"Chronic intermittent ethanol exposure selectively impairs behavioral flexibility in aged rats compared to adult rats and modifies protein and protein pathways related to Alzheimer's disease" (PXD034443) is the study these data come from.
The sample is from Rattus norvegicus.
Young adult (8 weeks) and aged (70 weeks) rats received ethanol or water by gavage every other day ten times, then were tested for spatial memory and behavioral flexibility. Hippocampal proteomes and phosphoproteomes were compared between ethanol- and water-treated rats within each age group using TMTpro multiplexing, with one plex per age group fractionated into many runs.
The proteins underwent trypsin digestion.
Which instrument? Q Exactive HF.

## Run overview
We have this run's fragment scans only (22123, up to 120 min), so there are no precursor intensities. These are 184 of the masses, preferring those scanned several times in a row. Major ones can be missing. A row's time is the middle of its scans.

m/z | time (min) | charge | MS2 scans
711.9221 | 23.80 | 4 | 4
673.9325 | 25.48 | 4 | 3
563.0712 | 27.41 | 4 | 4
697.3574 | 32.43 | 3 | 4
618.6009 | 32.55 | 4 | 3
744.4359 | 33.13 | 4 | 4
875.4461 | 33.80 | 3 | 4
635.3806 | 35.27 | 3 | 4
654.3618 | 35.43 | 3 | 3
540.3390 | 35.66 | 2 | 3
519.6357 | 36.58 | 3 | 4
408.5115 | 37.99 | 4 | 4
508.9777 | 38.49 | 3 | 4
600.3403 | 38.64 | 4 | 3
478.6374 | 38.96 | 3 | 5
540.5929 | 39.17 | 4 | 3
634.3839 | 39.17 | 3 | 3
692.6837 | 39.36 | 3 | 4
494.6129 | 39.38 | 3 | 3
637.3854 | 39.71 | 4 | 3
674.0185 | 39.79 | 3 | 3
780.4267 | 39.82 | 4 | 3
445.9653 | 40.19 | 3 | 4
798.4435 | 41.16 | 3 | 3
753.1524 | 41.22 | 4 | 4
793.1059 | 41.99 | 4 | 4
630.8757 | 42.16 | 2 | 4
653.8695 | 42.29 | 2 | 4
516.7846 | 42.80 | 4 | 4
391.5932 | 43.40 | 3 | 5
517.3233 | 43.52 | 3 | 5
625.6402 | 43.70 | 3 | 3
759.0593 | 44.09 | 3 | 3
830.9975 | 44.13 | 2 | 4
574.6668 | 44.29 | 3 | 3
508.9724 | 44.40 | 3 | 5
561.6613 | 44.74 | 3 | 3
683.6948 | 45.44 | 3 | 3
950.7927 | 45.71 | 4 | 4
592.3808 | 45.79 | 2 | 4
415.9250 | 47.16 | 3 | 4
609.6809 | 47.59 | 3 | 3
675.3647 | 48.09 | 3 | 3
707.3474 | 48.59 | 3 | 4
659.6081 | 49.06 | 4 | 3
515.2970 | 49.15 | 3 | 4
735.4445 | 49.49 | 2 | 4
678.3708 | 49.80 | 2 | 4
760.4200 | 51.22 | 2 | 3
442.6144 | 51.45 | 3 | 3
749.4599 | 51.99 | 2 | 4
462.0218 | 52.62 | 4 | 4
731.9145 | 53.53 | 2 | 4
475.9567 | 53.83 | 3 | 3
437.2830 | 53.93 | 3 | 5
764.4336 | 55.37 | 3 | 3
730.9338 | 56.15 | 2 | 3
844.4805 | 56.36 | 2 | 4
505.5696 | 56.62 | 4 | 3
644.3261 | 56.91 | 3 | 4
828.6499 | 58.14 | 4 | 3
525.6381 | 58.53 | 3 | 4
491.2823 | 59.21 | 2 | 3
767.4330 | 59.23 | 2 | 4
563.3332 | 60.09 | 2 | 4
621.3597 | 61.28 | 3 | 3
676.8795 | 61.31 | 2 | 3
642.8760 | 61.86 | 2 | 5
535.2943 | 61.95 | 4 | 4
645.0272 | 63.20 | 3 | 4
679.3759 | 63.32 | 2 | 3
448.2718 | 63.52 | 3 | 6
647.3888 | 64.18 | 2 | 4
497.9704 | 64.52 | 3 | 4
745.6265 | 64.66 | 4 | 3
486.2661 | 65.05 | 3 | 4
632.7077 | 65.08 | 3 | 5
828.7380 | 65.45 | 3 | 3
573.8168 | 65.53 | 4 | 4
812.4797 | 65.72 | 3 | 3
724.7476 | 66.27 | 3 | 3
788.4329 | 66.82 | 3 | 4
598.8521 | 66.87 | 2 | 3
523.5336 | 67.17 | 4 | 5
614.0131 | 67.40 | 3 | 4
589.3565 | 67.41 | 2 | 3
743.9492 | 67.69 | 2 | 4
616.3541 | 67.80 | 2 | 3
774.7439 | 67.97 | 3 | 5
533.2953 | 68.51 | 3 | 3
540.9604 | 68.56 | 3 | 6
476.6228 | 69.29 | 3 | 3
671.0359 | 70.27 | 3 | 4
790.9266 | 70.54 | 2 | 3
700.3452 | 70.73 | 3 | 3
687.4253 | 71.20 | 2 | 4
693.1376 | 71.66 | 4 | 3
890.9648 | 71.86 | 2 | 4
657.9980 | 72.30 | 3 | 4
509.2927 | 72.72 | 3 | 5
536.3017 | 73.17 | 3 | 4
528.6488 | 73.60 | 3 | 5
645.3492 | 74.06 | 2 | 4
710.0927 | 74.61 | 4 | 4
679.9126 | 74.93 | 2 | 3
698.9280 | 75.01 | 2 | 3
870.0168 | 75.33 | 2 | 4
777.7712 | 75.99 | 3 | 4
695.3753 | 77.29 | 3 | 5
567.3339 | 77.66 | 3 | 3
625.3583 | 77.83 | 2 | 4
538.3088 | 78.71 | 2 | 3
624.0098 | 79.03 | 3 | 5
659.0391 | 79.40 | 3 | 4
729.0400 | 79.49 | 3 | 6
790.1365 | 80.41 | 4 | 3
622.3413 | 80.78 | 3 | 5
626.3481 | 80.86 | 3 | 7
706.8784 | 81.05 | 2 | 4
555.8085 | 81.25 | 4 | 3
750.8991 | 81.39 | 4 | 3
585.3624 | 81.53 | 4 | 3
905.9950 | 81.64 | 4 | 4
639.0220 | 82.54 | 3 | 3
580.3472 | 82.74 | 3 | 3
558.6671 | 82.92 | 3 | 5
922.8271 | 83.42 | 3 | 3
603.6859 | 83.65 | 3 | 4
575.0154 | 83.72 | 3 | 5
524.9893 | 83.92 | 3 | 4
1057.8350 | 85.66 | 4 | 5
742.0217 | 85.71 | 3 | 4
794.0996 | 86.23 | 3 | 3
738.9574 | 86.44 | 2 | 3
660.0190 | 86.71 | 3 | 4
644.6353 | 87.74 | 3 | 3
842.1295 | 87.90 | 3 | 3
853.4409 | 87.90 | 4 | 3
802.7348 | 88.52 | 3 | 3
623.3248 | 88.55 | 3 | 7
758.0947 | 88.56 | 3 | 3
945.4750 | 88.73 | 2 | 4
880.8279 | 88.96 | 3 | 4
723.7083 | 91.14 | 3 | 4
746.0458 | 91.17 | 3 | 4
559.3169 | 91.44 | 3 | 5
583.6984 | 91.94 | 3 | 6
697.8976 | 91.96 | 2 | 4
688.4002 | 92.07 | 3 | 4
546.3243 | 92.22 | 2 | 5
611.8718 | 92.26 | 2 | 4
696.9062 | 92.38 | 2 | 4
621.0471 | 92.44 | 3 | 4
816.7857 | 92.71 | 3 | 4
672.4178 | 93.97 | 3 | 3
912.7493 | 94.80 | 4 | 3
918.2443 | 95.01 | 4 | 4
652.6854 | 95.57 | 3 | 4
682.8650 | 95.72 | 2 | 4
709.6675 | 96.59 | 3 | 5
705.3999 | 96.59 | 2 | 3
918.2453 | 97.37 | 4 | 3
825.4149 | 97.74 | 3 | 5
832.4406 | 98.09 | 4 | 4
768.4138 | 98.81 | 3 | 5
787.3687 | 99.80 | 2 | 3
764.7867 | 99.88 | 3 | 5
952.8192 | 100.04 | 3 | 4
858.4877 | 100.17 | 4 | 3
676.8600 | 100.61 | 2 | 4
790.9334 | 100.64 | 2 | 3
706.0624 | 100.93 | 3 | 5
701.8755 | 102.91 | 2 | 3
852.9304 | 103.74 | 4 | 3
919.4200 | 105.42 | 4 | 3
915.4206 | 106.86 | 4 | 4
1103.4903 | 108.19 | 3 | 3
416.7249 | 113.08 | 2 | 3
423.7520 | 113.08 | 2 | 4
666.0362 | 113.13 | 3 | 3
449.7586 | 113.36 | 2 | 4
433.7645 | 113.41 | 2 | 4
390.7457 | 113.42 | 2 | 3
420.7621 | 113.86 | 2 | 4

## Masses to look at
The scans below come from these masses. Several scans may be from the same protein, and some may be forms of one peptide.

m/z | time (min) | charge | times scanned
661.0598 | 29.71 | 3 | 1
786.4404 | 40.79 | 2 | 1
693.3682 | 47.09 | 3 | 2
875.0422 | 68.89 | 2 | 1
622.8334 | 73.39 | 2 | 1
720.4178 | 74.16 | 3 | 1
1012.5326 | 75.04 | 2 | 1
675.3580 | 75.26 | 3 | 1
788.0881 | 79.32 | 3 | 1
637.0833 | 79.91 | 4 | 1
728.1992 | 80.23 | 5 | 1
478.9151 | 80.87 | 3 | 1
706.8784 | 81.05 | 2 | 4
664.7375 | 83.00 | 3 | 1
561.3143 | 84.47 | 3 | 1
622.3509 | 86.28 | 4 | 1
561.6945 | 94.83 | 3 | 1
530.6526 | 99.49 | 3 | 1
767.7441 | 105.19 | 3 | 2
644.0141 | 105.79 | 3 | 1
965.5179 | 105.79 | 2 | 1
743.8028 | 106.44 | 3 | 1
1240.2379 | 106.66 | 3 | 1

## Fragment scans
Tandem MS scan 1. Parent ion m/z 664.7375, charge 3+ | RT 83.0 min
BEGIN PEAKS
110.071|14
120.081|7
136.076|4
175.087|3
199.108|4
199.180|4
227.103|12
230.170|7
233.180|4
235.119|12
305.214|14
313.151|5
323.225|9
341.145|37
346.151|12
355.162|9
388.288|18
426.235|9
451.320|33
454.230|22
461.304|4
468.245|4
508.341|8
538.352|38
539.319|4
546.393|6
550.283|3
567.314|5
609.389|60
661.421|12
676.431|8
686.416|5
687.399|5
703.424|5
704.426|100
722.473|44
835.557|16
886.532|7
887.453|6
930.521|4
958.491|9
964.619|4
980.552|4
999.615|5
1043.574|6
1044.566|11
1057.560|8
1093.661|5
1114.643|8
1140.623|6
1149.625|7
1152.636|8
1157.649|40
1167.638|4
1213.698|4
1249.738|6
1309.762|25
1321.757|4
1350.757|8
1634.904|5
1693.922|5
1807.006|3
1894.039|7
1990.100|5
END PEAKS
What each peak is: -
Hits: no confident match

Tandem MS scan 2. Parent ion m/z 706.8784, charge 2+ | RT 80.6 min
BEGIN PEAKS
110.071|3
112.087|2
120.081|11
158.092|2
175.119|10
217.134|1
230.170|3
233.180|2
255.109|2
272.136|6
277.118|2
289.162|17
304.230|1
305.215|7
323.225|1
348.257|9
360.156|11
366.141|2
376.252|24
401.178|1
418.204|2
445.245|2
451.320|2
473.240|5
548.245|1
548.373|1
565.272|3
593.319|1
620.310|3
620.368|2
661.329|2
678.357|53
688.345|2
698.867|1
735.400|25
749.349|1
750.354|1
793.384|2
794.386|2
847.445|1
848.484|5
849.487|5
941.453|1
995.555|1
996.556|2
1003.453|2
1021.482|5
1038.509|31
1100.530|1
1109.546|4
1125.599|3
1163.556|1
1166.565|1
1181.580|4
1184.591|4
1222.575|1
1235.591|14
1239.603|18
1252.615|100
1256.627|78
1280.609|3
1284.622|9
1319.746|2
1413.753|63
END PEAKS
What each peak is: 175.119: y1, 289.162: y2, 418.204: y3, 565.272: y4, 678.357: y5, 793.384: y6, 376.252: b1, 620.368: b3, 735.400: b4, 848.484: b5, 995.555: b6, 158.092: y1-NH3, 272.136: y2-NH3, 401.178: y3-NH3, 548.245: y4-NH3, 661.329: y5-NH3, 348.257: a1, 360.156: internal PFD, 473.240: internal PFDL, 620.310: internal PFDLF, 749.349: internal PFDLFE, 112.087: imm(R-NH3), 120.081: imm(F), 305.215: tag ion
Hits:
1) [+304.2071]-APFDLFENR - almost certain, 99%

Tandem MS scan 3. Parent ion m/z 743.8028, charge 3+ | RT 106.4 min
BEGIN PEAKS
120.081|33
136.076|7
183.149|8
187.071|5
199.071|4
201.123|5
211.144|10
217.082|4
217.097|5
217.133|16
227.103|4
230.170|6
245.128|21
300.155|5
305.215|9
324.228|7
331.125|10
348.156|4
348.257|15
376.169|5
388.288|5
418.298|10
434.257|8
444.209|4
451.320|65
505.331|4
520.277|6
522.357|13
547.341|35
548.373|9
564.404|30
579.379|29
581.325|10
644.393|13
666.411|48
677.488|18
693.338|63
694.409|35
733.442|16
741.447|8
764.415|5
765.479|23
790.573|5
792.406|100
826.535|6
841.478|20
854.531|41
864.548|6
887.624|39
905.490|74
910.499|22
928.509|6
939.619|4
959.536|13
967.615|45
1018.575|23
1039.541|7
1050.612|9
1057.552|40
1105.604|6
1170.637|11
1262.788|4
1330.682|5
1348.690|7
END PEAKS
What each peak is: 451.320: y1, 564.404: y2, 677.488: y3, 790.573: y4, 887.624: y5, 1262.788: y8, 418.298: b1, 547.341: b2, 644.393: b3, 741.447: b4, 854.531: b5, 967.615: b6, 826.535: a5, 939.619: a6, 324.228: internal PLI, 376.169: internal PFM, 120.081: imm(F), 305.215: tag ion
Hits:
1) [+304.2071]-LEPPLIPFMPLLIK[+304.2071] - almost certain, 99%

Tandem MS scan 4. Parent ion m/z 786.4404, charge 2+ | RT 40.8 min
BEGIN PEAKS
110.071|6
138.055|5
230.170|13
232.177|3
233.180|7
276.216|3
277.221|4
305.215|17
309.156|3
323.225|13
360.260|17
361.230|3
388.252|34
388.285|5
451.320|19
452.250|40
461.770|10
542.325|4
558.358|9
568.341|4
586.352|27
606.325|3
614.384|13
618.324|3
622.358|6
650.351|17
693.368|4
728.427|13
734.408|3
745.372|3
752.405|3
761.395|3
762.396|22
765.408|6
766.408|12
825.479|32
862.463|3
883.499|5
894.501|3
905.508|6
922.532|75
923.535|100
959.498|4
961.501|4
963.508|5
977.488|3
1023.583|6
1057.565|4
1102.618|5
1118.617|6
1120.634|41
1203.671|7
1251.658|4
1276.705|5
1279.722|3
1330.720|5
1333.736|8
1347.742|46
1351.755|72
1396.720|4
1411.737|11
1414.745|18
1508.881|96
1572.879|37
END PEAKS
What each peak is: 451.320: y1, 614.384: y2, 728.427: y3, 825.479: y4, 922.532: y5, 461.770: y5(2+), 1023.583: y6, 1120.634: y7, 452.250: b1, 650.351: b3, 905.508: y5-NH3, 1102.618: y7-H2O, 586.352: b3-CH4SO, 894.501: b6-CH4SO, 1057.565: b7-CH4SO, 622.358: a3, 309.156: internal PPN, 305.215: tag ion
Hits:
1) [+304.2071]-M[+15.9949]PTPPNYK[+304.2071] - almost certain, 99%

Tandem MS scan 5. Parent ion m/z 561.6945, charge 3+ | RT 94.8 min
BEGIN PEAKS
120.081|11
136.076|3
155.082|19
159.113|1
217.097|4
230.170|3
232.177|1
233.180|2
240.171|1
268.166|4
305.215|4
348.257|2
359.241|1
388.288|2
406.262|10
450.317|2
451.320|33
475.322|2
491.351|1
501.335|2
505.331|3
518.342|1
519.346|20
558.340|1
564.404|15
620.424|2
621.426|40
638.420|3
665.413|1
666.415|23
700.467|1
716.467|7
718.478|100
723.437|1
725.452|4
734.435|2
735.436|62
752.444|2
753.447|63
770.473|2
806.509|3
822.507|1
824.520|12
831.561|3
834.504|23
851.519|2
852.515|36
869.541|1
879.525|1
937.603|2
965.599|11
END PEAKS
What each peak is: 451.320: y1, 564.404: y2, 621.426: y3, 718.478: y4, 831.561: y5, 406.262: b1, 519.346: b2, 666.415: b3, 753.447: b4, 852.515: b5, 965.599: b6, 700.467: y4-H2O, 501.335: b2-H2O, 735.436: b4-H2O, 834.504: b5-H2O, 491.351: a2, 638.420: a3, 725.452: a4, 824.520: a5, 937.603: a6, 155.082: internal PG, 268.166: internal LPG, 120.081: imm(F), 305.215: tag ion
Hits:
1) [+304.2071]-TLFSVLPGLK[+304.2071] - almost certain, 99%

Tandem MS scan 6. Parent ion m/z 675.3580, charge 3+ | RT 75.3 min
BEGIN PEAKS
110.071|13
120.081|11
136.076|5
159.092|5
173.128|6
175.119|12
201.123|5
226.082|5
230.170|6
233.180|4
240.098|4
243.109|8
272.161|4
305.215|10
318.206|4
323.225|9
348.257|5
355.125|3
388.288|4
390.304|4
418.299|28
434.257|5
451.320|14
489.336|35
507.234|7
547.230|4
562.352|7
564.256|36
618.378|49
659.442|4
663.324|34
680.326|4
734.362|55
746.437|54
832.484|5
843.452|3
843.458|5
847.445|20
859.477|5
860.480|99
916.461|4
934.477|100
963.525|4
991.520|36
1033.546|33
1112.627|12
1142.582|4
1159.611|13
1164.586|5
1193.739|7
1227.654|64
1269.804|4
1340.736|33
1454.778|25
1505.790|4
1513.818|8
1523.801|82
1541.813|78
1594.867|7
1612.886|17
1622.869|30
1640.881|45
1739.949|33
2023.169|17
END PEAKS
What each peak is: 175.119: y1, 507.234: y4, 564.256: y5, 663.324: y6, 734.362: y7, 847.445: y8, 934.477: y9, 1033.546: y10, 1164.586: y11, 418.299: b1, 489.336: b2, 618.378: b3, 746.437: b4, 860.480: b5, 991.520: b6, 547.230: y5-NH3, 916.461: y9-H2O, 843.452: b5-NH3, 1159.611: b8-H2O, 390.304: a1, 832.484: a5, 963.525: a6, 173.128: internal SI-CO, 201.123: internal SI, 243.109: internal QN, 272.161: internal SIA, 305.215: tag ion
Hits:
1) [+304.2071]-IAEQNMVSIAVGC[+57.0215]ATR - almost certain, 99%

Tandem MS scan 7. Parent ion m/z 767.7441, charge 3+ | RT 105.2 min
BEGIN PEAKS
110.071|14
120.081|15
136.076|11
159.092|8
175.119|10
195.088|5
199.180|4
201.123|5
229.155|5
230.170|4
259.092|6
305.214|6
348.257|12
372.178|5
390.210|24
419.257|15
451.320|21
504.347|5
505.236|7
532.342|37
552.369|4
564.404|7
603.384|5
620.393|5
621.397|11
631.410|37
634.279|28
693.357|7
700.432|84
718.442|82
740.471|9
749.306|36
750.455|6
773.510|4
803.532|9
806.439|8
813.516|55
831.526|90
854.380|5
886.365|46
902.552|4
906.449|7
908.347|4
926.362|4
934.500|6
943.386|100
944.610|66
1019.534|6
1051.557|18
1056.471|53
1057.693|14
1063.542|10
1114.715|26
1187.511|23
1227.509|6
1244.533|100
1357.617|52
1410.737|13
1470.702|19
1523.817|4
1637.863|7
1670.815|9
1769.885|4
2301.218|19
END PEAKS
What each peak is: 175.119: y1, 390.210: y3, 505.236: y4, 634.279: y5, 749.306: y6, 886.365: y7, 943.386: y8, 1056.471: y9, 1187.511: y10, 1244.533: y11, 1357.617: y12, 1470.702: y13, 1670.815: y15, 1769.885: y16, 419.257: b1, 532.342: b2, 631.410: b3, 718.442: b4, 831.526: b5, 944.610: b6, 1057.693: b7, 1114.715: b8, 926.362: y8-NH3, 1227.509: y11-NH3, 700.432: b4-H2O, 813.516: b5-H2O, 504.347: a2, 803.532: a5, 2301.218: p, 195.088: internal GH, 201.123: internal SL, 110.071: imm(H), 305.214: tag ion
Hits:
1) [+304.2071]-NIVSLLLGMLGHDEDNTR - almost certain, 99%

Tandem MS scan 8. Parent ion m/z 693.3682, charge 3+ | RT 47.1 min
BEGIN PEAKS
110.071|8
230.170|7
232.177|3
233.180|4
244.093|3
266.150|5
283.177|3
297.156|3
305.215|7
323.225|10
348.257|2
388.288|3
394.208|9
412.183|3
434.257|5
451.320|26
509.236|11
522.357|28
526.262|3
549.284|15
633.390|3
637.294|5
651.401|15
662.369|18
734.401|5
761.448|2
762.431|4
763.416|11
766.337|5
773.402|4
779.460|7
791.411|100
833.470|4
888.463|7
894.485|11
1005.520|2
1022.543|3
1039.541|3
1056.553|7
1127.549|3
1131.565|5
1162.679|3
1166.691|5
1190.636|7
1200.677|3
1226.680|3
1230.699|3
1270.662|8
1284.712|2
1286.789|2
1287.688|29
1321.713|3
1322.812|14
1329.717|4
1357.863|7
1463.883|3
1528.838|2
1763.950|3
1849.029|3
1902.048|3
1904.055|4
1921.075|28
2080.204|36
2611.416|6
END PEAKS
What each peak is: 451.320: y1, 522.357: y2, 651.401: y3, 779.460: y4, 894.485: y5, 1022.543: y6, 1190.636: y8, 1287.688: y9, 434.257: b1, 549.284: b2, 662.369: b3, 791.411: b4, 888.463: b5, 1056.553: b7, 633.390: y3-H2O, 761.448: y4-H2O, 762.431: y4-NH3, 1005.520: y6-NH3, 1270.662: y9-NH3, 773.402: b4-H2O, 763.416: a4, 244.093: internal QD, 266.150: internal PPA, 297.156: internal PAQ, 394.208: internal PPAQ, 412.183: internal PAQD, 509.236: internal PPAQD, 637.294: internal PPAQDQ, 305.215: tag ion
Hits:
1) [+304.2071]-EDLEPPAQDQEAK[+304.2071] - almost certain, 99%

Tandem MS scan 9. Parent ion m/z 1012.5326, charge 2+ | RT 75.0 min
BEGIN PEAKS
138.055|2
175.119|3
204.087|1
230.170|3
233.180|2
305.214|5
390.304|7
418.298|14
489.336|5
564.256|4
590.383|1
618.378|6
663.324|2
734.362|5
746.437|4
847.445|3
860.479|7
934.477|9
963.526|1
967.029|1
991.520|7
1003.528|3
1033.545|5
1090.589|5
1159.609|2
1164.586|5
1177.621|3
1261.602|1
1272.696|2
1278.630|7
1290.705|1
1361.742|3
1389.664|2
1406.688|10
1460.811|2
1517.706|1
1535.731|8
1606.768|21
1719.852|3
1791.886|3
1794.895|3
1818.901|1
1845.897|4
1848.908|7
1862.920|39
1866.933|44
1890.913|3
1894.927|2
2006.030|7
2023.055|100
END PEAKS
Same neutral mass as scan 6, in a different charge state and at about the same time. Recurring here: scan 6's y1, y5, y6, y7, y8, y9, y10 and y11.
What each peak is: 175.119: y1, 564.256: y5, 663.324: y6, 734.362: y7, 847.445: y8, 934.477: y9, 1033.545: y10, 1164.586: y11, 1278.630: y12, 1406.688: y13, 1535.731: y14, 1606.768: y15, 418.298: b1, 489.336: b2, 618.378: b3, 746.437: b4, 860.479: b5, 991.520: b6, 1090.589: b7, 1177.621: b8, 1290.705: b9, 1361.742: b10, 1460.811: b11, 1261.602: y12-NH3, 1389.664: y13-NH3, 1159.609: b8-H2O, 1272.696: b9-H2O, 390.304: a1, 590.383: a3, 963.526: a6, 1003.528: p-H2O(2+), 305.214: tag ion
Hits:
1) [+304.2071]-IAEQNMVSIAVGC[+57.0215]ATR - almost certain, 99%

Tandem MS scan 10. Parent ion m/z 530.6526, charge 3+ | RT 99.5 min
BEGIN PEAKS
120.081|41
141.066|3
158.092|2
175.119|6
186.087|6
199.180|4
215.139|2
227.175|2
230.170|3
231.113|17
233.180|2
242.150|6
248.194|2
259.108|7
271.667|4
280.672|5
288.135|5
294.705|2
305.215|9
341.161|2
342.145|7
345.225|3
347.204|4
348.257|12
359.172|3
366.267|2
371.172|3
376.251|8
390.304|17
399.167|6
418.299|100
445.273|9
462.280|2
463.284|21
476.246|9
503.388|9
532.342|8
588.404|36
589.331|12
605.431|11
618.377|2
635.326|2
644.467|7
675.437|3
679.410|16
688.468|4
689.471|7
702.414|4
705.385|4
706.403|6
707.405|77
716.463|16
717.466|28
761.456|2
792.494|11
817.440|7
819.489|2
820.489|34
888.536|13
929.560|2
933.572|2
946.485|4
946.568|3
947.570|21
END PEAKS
What each peak is: 175.119: y1, 347.204: y3, 476.246: y4, 589.331: y5, 702.414: y6, 817.440: y7, 946.485: y8, 418.299: b1, 644.467: b3, 888.536: b5, 158.092: y1-NH3, 390.304: a1, 503.388: a2, 305.215: tag ion
Hits:
1) [+304.2071]-IIIEDLLEATR - almost certain, 99%

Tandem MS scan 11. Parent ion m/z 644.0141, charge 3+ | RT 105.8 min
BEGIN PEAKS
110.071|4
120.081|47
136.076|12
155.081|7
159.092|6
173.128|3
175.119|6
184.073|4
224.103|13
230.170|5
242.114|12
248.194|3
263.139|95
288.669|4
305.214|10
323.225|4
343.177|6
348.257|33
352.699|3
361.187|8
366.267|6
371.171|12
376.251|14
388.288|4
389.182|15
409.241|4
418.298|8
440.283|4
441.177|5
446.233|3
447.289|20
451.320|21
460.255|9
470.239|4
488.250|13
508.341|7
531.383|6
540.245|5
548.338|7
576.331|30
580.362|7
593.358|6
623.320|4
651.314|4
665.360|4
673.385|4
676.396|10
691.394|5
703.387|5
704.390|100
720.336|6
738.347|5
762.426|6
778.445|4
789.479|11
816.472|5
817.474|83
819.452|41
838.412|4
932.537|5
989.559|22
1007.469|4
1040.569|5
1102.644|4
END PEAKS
What each peak is: 263.139: y2, 376.251: b1, 447.289: b2, 576.331: b3, 704.390: b4, 817.474: b5, 1040.569: b8-H2O, 348.257: a1, 548.338: a3, 676.396: a4, 789.479: a5, 155.081: internal PG, 224.103: internal PGS-H2O, 242.114: internal PGS, 389.182: internal PGSF, 488.250: internal PGSFV, 651.314: internal PGSFVY, 120.081: imm(F), 136.076: imm(Y), 305.214: tag ion
Hits:
1) [+304.2071]-AAEQIPGSFVYSIPF - highly likely, 90%

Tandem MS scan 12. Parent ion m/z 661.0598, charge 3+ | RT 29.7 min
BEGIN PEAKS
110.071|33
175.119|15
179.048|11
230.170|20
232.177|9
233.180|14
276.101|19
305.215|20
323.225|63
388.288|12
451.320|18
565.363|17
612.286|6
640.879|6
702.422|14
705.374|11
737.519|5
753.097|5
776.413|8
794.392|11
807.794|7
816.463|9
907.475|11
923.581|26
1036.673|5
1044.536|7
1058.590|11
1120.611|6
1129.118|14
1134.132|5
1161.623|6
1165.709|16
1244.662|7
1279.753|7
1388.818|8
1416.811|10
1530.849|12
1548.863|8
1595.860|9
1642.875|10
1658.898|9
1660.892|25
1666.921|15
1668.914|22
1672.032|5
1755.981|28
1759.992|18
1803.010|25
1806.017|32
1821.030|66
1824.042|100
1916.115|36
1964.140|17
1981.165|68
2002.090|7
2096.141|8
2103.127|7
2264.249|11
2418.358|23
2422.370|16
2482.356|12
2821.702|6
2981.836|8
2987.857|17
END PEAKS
What each peak is: 451.320: y1, 565.363: y2, 702.422: y3, 816.463: y4, 1058.590: y6, 1244.662: y8, 737.519: b1, 923.581: b3, 1036.673: b4, 1165.709: b5, 1279.753: b6, 1416.811: b7, 1530.849: b8, 1388.818: a7, 1981.165: p, 110.071: imm(H), 305.215: tag ion
Hits:
1) [+304.2071]-K[+304.2071]ADLENHNK[+304.2071] - almost certain, 99%

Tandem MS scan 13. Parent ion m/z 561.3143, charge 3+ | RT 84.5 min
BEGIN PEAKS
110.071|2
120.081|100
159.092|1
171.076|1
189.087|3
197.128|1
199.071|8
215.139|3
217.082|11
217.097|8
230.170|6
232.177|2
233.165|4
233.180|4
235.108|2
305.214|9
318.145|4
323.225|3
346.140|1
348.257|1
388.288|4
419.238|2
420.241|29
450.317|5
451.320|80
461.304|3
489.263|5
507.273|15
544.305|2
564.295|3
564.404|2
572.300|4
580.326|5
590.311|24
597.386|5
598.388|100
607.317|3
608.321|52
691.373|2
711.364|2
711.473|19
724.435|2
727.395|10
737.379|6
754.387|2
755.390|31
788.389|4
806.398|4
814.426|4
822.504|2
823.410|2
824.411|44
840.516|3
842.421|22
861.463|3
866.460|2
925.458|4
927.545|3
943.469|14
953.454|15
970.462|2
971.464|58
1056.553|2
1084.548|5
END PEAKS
What each peak is: 451.320: y1, 598.388: y2, 711.473: y3, 840.516: y4, 927.545: y5, 420.241: b1, 507.273: b2, 608.321: b3, 755.390: b4, 842.421: b5, 971.464: b6, 1084.548: b7, 822.504: y4-H2O, 489.263: b2-H2O, 590.311: b3-H2O, 737.379: b4-H2O, 824.411: b5-H2O, 953.454: b6-H2O, 580.326: a3, 727.395: a4, 814.426: a5, 943.469: a6, 1056.553: a7, 171.076: internal ST-H2O, 189.087: internal ST, 199.071: internal SE-H2O, 217.082: internal SE, 217.097: internal FS-H2O, 235.108: internal FS, 120.081: imm(F), 305.214: tag ion
Hits:
1) [+304.2071]-N[+0.9840]STFSELFK[+304.2071] - almost certain, 99%

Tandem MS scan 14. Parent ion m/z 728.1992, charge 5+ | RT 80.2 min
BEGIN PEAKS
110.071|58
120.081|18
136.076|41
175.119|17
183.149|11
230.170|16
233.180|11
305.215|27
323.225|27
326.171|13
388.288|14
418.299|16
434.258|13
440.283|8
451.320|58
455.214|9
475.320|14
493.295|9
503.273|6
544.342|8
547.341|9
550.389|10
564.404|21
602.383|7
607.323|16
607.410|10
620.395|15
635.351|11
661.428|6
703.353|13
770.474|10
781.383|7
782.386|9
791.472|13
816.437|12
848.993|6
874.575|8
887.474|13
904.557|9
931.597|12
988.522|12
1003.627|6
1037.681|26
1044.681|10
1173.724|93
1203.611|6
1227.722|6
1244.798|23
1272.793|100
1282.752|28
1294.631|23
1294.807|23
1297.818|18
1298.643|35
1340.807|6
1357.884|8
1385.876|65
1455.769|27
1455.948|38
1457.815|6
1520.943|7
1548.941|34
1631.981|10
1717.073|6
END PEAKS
What each peak is: 451.320: y1, 564.404: y2, 874.575: b2, 931.597: b3, 1044.681: b4, 1173.724: b5, 1272.793: b6, 1385.876: b7, 1548.941: b8, 1631.981: b9-CH4SO, 1244.798: a6, 1357.884: a7, 1520.943: a8, 326.171: internal PID, 455.214: internal EPID, 110.071: imm(H), 136.076: imm(Y), 305.215: tag ion
Hits:
1) [+304.2071]-K[+304.2071]HGLEVIYM[+15.9949]IEPIDEYC[+57.0215]VQQ[+0.9840]LK[+304.2071] selected as M+2 - about even, 40%
2) [+304.2071]-K[+304.2071]HGLEVIYM[+15.9949]IEPIDEYC[+57.0215]VQ[+0.9840]QLK[+304.2071] selected as M+2 - less likely, 25%

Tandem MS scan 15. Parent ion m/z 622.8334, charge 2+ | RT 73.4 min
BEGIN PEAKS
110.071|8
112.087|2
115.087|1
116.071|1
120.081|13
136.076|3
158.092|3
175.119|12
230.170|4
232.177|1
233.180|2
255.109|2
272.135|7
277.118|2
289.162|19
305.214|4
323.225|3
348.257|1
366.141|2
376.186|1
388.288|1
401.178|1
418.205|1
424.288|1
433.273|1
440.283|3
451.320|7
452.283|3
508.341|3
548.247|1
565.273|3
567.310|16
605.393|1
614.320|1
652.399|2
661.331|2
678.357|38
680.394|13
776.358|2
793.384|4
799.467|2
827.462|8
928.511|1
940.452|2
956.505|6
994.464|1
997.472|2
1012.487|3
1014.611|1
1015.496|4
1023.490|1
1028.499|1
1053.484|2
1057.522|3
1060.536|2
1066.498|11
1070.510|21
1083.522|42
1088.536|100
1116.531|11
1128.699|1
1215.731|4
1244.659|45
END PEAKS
Compared with scan 2, this peptide measures about 168.09 Da lighter. Shared peaks include that scan's y1, y2, y3, y4, y5 and y6. Moved by the same mass: that scan's b3 to 452.283 (b1 here), b4 to 567.310 (b2 here), b5 to 680.394 (b3 here), b6 to 827.462 (b4 here).
What each peak is: 175.119: y1, 289.162: y2, 418.205: y3, 565.273: y4, 678.357: y5, 793.384: y6, 452.283: b1, 567.310: b2, 680.394: b3, 827.462: b4, 956.505: b5, 158.092: y1-NH3, 272.135: y2-NH3, 401.178: y3-NH3, 548.247: y4-NH3, 661.331: y5-NH3, 776.358: y6-NH3, 424.288: a1, 652.399: a3, 799.467: a4, 928.511: a5, 614.320: p-NH3(2+), 1244.659: p, 376.186: internal DLF, 112.087: imm(R-NH3), 120.081: imm(F), 305.214: tag ion
Hits:
1) [+304.2071]-FDLFENR - almost certain, 99%

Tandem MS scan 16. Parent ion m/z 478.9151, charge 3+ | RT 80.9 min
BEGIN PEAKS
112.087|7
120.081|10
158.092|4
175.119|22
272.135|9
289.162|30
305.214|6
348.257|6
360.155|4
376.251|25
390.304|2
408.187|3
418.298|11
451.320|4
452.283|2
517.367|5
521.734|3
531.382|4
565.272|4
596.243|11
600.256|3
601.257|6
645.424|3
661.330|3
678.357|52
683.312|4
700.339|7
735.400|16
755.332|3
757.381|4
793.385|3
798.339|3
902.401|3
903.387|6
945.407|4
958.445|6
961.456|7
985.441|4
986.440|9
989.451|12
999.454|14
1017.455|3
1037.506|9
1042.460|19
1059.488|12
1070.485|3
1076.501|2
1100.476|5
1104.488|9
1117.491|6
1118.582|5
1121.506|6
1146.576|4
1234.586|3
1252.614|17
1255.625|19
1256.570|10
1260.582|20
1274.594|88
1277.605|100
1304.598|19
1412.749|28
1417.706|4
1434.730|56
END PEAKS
Relative to scan 2, this peptide measures about 21.98 Da heavier. The peaks in common include scan 2's b1, y1, y2, y4 and y5. Shifted by that mass: scan 2's b4 to 757.381.
What each peak is: 175.119: y1, 289.162: y2, 565.272: y4, 678.357: y5, 408.187: y6(2+), 1059.488: y8, 376.251: b1, 757.381: b4, 1146.576: b7, 158.092: y1-NH3, 272.135: y2-NH3, 661.330: y5-NH3, 798.339: y6-NH3, 945.407: y7-NH3, 1042.460: y8-NH3, 521.734: y8-NH3(2+), 348.257: a1, 1118.582: a7, 1434.730: p, 112.087: imm(R-NH3), 120.081: imm(F), 305.214: tag ion
Hits:
1) [+304.2071]-APFDLFENR, carrying a sodium ion in place of a proton (+21.982 Da) at an undetermined site - highly likely, 90%

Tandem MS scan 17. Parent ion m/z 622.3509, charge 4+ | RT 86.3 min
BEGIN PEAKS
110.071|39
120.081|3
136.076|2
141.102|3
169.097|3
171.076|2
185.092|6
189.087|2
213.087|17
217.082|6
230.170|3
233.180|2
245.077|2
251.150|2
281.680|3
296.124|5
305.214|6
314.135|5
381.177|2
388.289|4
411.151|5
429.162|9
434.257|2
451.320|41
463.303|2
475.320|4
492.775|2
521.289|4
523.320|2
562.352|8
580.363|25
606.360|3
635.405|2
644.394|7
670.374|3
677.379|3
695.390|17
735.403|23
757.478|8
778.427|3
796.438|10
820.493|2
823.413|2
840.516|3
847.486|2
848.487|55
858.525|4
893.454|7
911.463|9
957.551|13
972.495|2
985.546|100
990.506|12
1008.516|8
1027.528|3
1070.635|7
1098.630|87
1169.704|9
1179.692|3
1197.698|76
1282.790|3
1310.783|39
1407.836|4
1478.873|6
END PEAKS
What each peak is: 451.320: y1, 580.363: y2, 695.390: y3, 796.438: y4, 911.463: y5, 1008.516: y6, 475.320: b2, 606.360: b3, 735.403: b4, 848.487: b5, 985.546: b6, 1098.630: b7, 1197.698: b8, 1310.783: b9, 1407.836: b10, 1478.873: b11, 562.352: y2-H2O, 281.680: y2-H2O(2+), 677.379: y3-H2O, 778.427: y4-H2O, 893.454: y5-H2O, 990.506: y6-H2O, 1179.692: b8-H2O, 820.493: a5, 957.551: a6, 1070.635: a7, 1169.704: a8, 1282.790: a9, 141.102: internal PA-CO, 169.097: internal PA, 185.092: internal PD-CO, 189.087: internal DT-CO, 213.087: internal PD, 217.082: internal DT, 245.077: internal DE, 251.150: internal LH, 296.124: internal PDT-H2O, 314.135: internal PDT, 381.177: internal PAPD, 429.162: internal PDTD, 463.303: internal LHLV, 110.071: imm(H), 305.214: tag ion
Hits:
1) [+304.2071]-GLMELHLVLPAPDTDEK[+304.2071] - almost certain, 99%

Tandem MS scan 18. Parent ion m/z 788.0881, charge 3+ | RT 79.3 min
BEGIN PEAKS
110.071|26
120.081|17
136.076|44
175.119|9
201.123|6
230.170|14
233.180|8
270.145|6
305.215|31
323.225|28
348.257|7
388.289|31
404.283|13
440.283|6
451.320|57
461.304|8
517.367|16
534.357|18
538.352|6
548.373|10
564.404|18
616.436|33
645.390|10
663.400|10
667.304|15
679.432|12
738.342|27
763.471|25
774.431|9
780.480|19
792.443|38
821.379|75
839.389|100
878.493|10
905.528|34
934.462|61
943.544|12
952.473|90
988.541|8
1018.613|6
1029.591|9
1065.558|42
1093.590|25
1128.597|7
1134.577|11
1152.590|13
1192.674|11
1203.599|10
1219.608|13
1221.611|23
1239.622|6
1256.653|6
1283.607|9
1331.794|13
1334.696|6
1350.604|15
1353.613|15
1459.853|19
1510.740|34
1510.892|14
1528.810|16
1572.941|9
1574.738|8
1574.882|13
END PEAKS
What each peak is: 451.320: y1, 564.404: y2, 679.432: y3, 780.480: y4, 943.544: y5, 404.283: b1, 517.367: b2, 616.436: b3, 763.471: b4, 1093.590: b7, 1256.653: b8, 1029.591: b7-CH4SO, 1239.622: b8-NH3, 136.076: imm(Y), 305.215: tag ion
Hits:
1) [+304.2071]-VLVM[+15.9949]TNDYYYTDIK[+304.2071] - almost certain, 99%

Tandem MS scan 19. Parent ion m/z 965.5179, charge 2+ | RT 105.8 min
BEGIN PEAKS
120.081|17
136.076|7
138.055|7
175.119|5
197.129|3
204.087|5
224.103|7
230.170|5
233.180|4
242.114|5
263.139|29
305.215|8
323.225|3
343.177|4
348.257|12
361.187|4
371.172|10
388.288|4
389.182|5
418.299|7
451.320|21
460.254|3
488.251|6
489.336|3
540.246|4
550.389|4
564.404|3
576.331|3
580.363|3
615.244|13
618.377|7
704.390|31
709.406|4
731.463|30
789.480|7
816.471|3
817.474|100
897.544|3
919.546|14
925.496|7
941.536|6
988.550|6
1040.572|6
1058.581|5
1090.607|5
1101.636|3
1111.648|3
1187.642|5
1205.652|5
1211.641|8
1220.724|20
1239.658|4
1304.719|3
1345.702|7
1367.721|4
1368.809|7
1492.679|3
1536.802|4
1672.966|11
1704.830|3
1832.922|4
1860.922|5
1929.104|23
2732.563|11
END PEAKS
Same neutral mass as scan 11, at another charge and at about the same time. Recurring here: scan 11's b3, b4, b5 and y2.
What each peak is: 263.139: y2, 576.331: b3, 704.390: b4, 817.474: b5, 1058.581: b8, 1205.652: b9, 1304.719: b10, 1040.572: b8-H2O, 1187.642: b9-H2O, 1536.802: b12-H2O, 348.257: a1, 789.480: a5, 224.103: internal PGS-H2O, 242.114: internal PGS, 389.182: internal PGSF, 488.251: internal PGSFV, 120.081: imm(F), 136.076: imm(Y), 305.215: tag ion
Hits:
1) [+304.2071]-AAEQIPGSFVYSIPF - almost certain, 99%

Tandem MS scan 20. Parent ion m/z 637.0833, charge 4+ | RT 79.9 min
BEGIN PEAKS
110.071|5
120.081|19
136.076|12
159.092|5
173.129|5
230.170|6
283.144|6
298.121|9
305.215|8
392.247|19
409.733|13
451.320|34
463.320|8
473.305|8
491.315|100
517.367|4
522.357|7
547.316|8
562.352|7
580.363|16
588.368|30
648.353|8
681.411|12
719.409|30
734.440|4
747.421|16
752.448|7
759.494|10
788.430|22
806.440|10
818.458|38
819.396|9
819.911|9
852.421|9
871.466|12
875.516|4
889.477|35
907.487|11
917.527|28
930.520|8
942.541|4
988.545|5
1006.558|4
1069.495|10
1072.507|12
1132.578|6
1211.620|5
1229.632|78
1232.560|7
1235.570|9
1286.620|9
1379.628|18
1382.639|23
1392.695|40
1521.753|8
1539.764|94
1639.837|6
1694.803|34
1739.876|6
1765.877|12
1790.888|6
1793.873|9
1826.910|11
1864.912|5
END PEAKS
What each peak is: 451.320: y1, 580.363: y2, 681.411: y3, 752.448: y4, 1132.578: y8, 1229.632: y9, 1392.695: y10, 1539.764: y11, 1739.876: y13, 1826.910: y14, 392.247: b1, 491.315: b2, 588.368: b3, 719.409: b4, 806.440: b5, 907.487: b6, 1006.558: b7, 1694.803: b13, 1793.873: b14, 1864.912: b15, 562.352: y2-H2O, 734.440: y4-H2O, 1211.620: y9-H2O, 1521.753: y11-H2O, 473.305: b2-H2O, 788.430: b5-H2O, 889.477: b6-H2O, 988.545: b7-H2O, 463.320: a2, 1765.877: a14, 120.081: imm(F), 136.076: imm(Y), 305.215: tag ion
Hits:
1) [+304.2071]-SVPMSTVFYPSDGVATEK[+304.2071], carrying a sodium ion in place of a proton (+21.982 Da) at an undetermined site - highly likely, 90%

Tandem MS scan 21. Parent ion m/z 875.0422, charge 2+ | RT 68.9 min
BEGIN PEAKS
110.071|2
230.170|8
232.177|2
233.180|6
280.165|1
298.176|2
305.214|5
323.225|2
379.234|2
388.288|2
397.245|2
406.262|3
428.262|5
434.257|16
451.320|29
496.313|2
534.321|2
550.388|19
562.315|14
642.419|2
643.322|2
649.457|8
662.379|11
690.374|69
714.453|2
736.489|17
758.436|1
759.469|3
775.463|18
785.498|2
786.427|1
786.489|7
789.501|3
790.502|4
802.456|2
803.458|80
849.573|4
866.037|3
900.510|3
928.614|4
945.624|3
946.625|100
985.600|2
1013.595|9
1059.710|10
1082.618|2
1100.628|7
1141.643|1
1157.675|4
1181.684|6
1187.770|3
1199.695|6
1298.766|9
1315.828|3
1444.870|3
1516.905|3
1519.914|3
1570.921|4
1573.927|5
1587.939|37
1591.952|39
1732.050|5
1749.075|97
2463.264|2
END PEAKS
What each peak is: 451.320: y1, 550.388: y2, 649.457: y3, 736.489: y4, 849.573: y5, 946.625: y6, 1059.710: y7, 1187.770: y8, 1315.828: y9, 434.257: b1, 562.315: b2, 690.374: b3, 803.458: b4, 900.510: b5, 1013.595: b6, 1100.628: b7, 1199.695: b8, 1298.766: b9, 928.614: y6-H2O, 786.427: b4-NH3, 1082.618: b7-H2O, 1181.684: b8-H2O, 406.262: a1, 534.321: a2, 662.379: a3, 775.463: a4, 985.600: a6, 866.037: p-H2O(2+), 1749.075: p, 280.165: internal PLS-H2O, 298.176: internal PLS, 397.245: internal PLSV, 496.313: internal PLSVV, 305.214: tag ion
Hits:
1) [+304.2071]-EQQIPLSVVK[+304.2071] - almost certain, 99%

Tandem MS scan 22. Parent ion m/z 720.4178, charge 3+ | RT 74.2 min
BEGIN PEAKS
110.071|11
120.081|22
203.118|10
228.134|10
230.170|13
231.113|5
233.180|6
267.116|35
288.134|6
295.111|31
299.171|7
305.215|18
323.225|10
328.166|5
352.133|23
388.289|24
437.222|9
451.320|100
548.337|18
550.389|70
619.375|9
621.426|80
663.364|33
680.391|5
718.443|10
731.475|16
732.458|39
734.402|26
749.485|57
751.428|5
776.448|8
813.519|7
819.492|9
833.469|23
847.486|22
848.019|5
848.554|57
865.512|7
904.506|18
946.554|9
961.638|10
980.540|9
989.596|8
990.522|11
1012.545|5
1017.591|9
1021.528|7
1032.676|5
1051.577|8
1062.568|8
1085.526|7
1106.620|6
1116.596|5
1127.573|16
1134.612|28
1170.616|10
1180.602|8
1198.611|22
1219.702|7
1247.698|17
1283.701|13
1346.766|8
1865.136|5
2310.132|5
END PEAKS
What each peak is: 451.320: y1, 550.389: y2, 621.426: y3, 749.485: y4, 848.554: y5, 961.638: y6, 1032.676: y7, 848.019: y10(2+), 1865.136: y12, 295.111: b2, 352.133: b3, 1012.545: b6, 1127.573: b7, 1198.611: b8, 731.475: y4-H2O, 732.458: y4-NH3, 231.113: b2-CH4SO, 288.134: b3-CH4SO, 1134.612: b8-CH4SO, 1180.602: b8-H2O, 1247.698: b9-CH4SO, 1346.766: b10-CH4SO, 267.116: a2, 1170.616: a8, 228.134: internal VQ, 299.171: internal VQA, 548.337: internal DK[+304.2071], 619.375: internal K[+304.2071]DA, 663.364: internal DK[+304.2071]D, 718.443: internal GIDK[+304.2071], 734.402: internal DK[+304.2071]DA, 776.448: internal IDK[+304.2071]D, 120.081: imm(F), 305.215: tag ion
Hits:
1) M[+15.9949]FGIDK[+304.2071]DAIVQAVK[+304.2071] - almost certain, 99%

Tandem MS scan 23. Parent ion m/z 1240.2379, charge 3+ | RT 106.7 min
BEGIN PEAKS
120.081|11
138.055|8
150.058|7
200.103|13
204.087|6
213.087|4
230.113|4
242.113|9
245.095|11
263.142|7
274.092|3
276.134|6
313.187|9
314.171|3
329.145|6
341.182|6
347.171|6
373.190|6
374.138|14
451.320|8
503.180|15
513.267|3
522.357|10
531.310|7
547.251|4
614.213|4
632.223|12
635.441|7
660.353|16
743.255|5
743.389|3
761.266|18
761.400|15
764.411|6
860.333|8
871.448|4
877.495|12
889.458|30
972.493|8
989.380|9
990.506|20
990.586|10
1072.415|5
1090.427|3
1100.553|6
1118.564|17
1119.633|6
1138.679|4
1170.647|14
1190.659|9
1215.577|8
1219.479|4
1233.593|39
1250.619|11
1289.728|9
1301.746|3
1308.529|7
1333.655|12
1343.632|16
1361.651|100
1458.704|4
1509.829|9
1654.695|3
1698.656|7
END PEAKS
What each peak is: 150.058: y1, 263.142: y2, 531.310: b2, 660.353: b3, 761.400: b4, 889.458: b5, 990.506: b6, 1118.564: b7, 1233.593: b8, 1361.651: b9, 1458.704: b10, 373.190: y3-H2O, 1250.619: y11-H2O, 743.389: b4-H2O, 871.448: b5-H2O, 972.493: b6-H2O, 1100.553: b7-H2O, 1215.577: b8-H2O, 1343.632: b9-H2O, 1333.655: a9, 200.103: internal QA, 230.113: internal TQ, 245.095: internal PM[+15.9949], 276.134: internal FQ, 313.187: internal IAQ, 314.171: internal AEI, 329.145: internal QAE, 347.171: internal AFQ, 374.138: internal PM[+15.9949]E, 503.180: internal PM[+15.9949]EE, 632.223: internal PM[+15.9949]EEE, 761.266: internal PM[+15.9949]EEEE, 120.081: imm(F)
Hits:
1) [+304.2071]-PEETQTQDQPM[+15.9949]EEEEVETFAFQAEIAQLM - highly likely, 85%

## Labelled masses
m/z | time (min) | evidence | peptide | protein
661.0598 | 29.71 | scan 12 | [+304.2071]-K[+304.2071]ADLENHNK[+304.2071] | Herc2
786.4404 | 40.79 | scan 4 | [+304.2071]-M[+15.9949]PTPPNYK[+304.2071] | Tkt
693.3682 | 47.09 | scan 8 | [+304.2071]-EDLEPPAQDQEAK[+304.2071] | Sncg
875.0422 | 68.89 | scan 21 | [+304.2071]-EQQIPLSVVK[+304.2071] | Cacna2d3
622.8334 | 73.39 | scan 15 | [+304.2071]-FDLFENR | Hsp90aa1
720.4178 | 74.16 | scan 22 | M[+15.9949]FGIDK[+304.2071]DAIVQAVK[+304.2071] | Tkt
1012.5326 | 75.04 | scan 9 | [+304.2071]-IAEQNMVSIAVGC[+57.0215]ATR | Tkt
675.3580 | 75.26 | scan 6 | [+304.2071]-IAEQNMVSIAVGC[+57.0215]ATR | Tkt
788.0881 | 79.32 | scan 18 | [+304.2071]-VLVM[+15.9949]TNDYYYTDIK[+304.2071] | Cacna2d3
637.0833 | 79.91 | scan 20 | [+304.2071]-SVPMSTVFYPSDGVATEK[+304.2071] with a sodium ion in place of a proton (+21.982 Da) (unlocalised) | Tkt
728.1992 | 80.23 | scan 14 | [+304.2071]-K[+304.2071]HGLEVIYM[+15.9949]IEPIDEYC[+57.0215]VQQ[+0.9840]LK[+304.2071] selected as M+2 (only a guess) | Hsp90aa1, if the peptide is right
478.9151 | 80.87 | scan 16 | [+304.2071]-APFDLFENR with a sodium ion in place of a proton (+21.982 Da) (unlocalised) | Hsp90aa1
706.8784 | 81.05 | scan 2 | [+304.2071]-APFDLFENR | Hsp90aa1
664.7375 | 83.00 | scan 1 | unknown | -
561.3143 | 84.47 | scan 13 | [+304.2071]-N[+0.9840]STFSELFK[+304.2071] | Tkt
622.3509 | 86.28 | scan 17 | [+304.2071]-GLMELHLVLPAPDTDEK[+304.2071] | Gcn1
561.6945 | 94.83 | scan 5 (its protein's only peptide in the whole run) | [+304.2071]-TLFSVLPGLK[+304.2071] | Itih4 (rests on one peptide)
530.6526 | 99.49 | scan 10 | [+304.2071]-IIIEDLLEATR | Gcn1
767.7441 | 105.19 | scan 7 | [+304.2071]-NIVSLLLGMLGHDEDNTR | Gcn1
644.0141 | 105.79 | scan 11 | [+304.2071]-AAEQIPGSFVYSIPF | Cacna2d3
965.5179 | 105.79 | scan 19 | [+304.2071]-AAEQIPGSFVYSIPF | Cacna2d3
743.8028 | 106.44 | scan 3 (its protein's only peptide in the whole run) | [+304.2071]-LEPPLIPFMPLLIK[+304.2071] | Rapgef4 (rests on one peptide)
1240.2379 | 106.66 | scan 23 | [+304.2071]-PEETQTQDQPM[+15.9949]EEEEVETFAFQAEIAQLM | Hsp90aa1

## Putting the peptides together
- Scans 2, 15, 16 and 23: 3 peptides of Heat shock protein HSP 90-alpha (Hsp90aa1, P82995). These scans cover residues 2-30 and 348-356 of its 733 residues. Scan 14 may belong here too.
- Scans 4, 6, 9, 13, 20 and 22: 5 peptides of Transketolase (Tkt, P50137). These scans cover residues 303-310, 344-352, 364-379, 439-456 and 604-617 of its 623 residues.
- Scans 7, 10 and 17: 3 peptides of Stalled ribosome sensor GCN1 (Gcn1, F1LRI5). These scans cover residues 1105-1121, 2151-2161 and 2426-2443 of its 2671 residues.
- Scans 11, 18, 19 and 21: 3 peptides of Voltage-dependent calcium channel subunit alpha-2/delta-3 (Cacna2d3, Q8CFG5). These scans cover residues 34-43, 591-604 and 767-781 of its 1085 residues.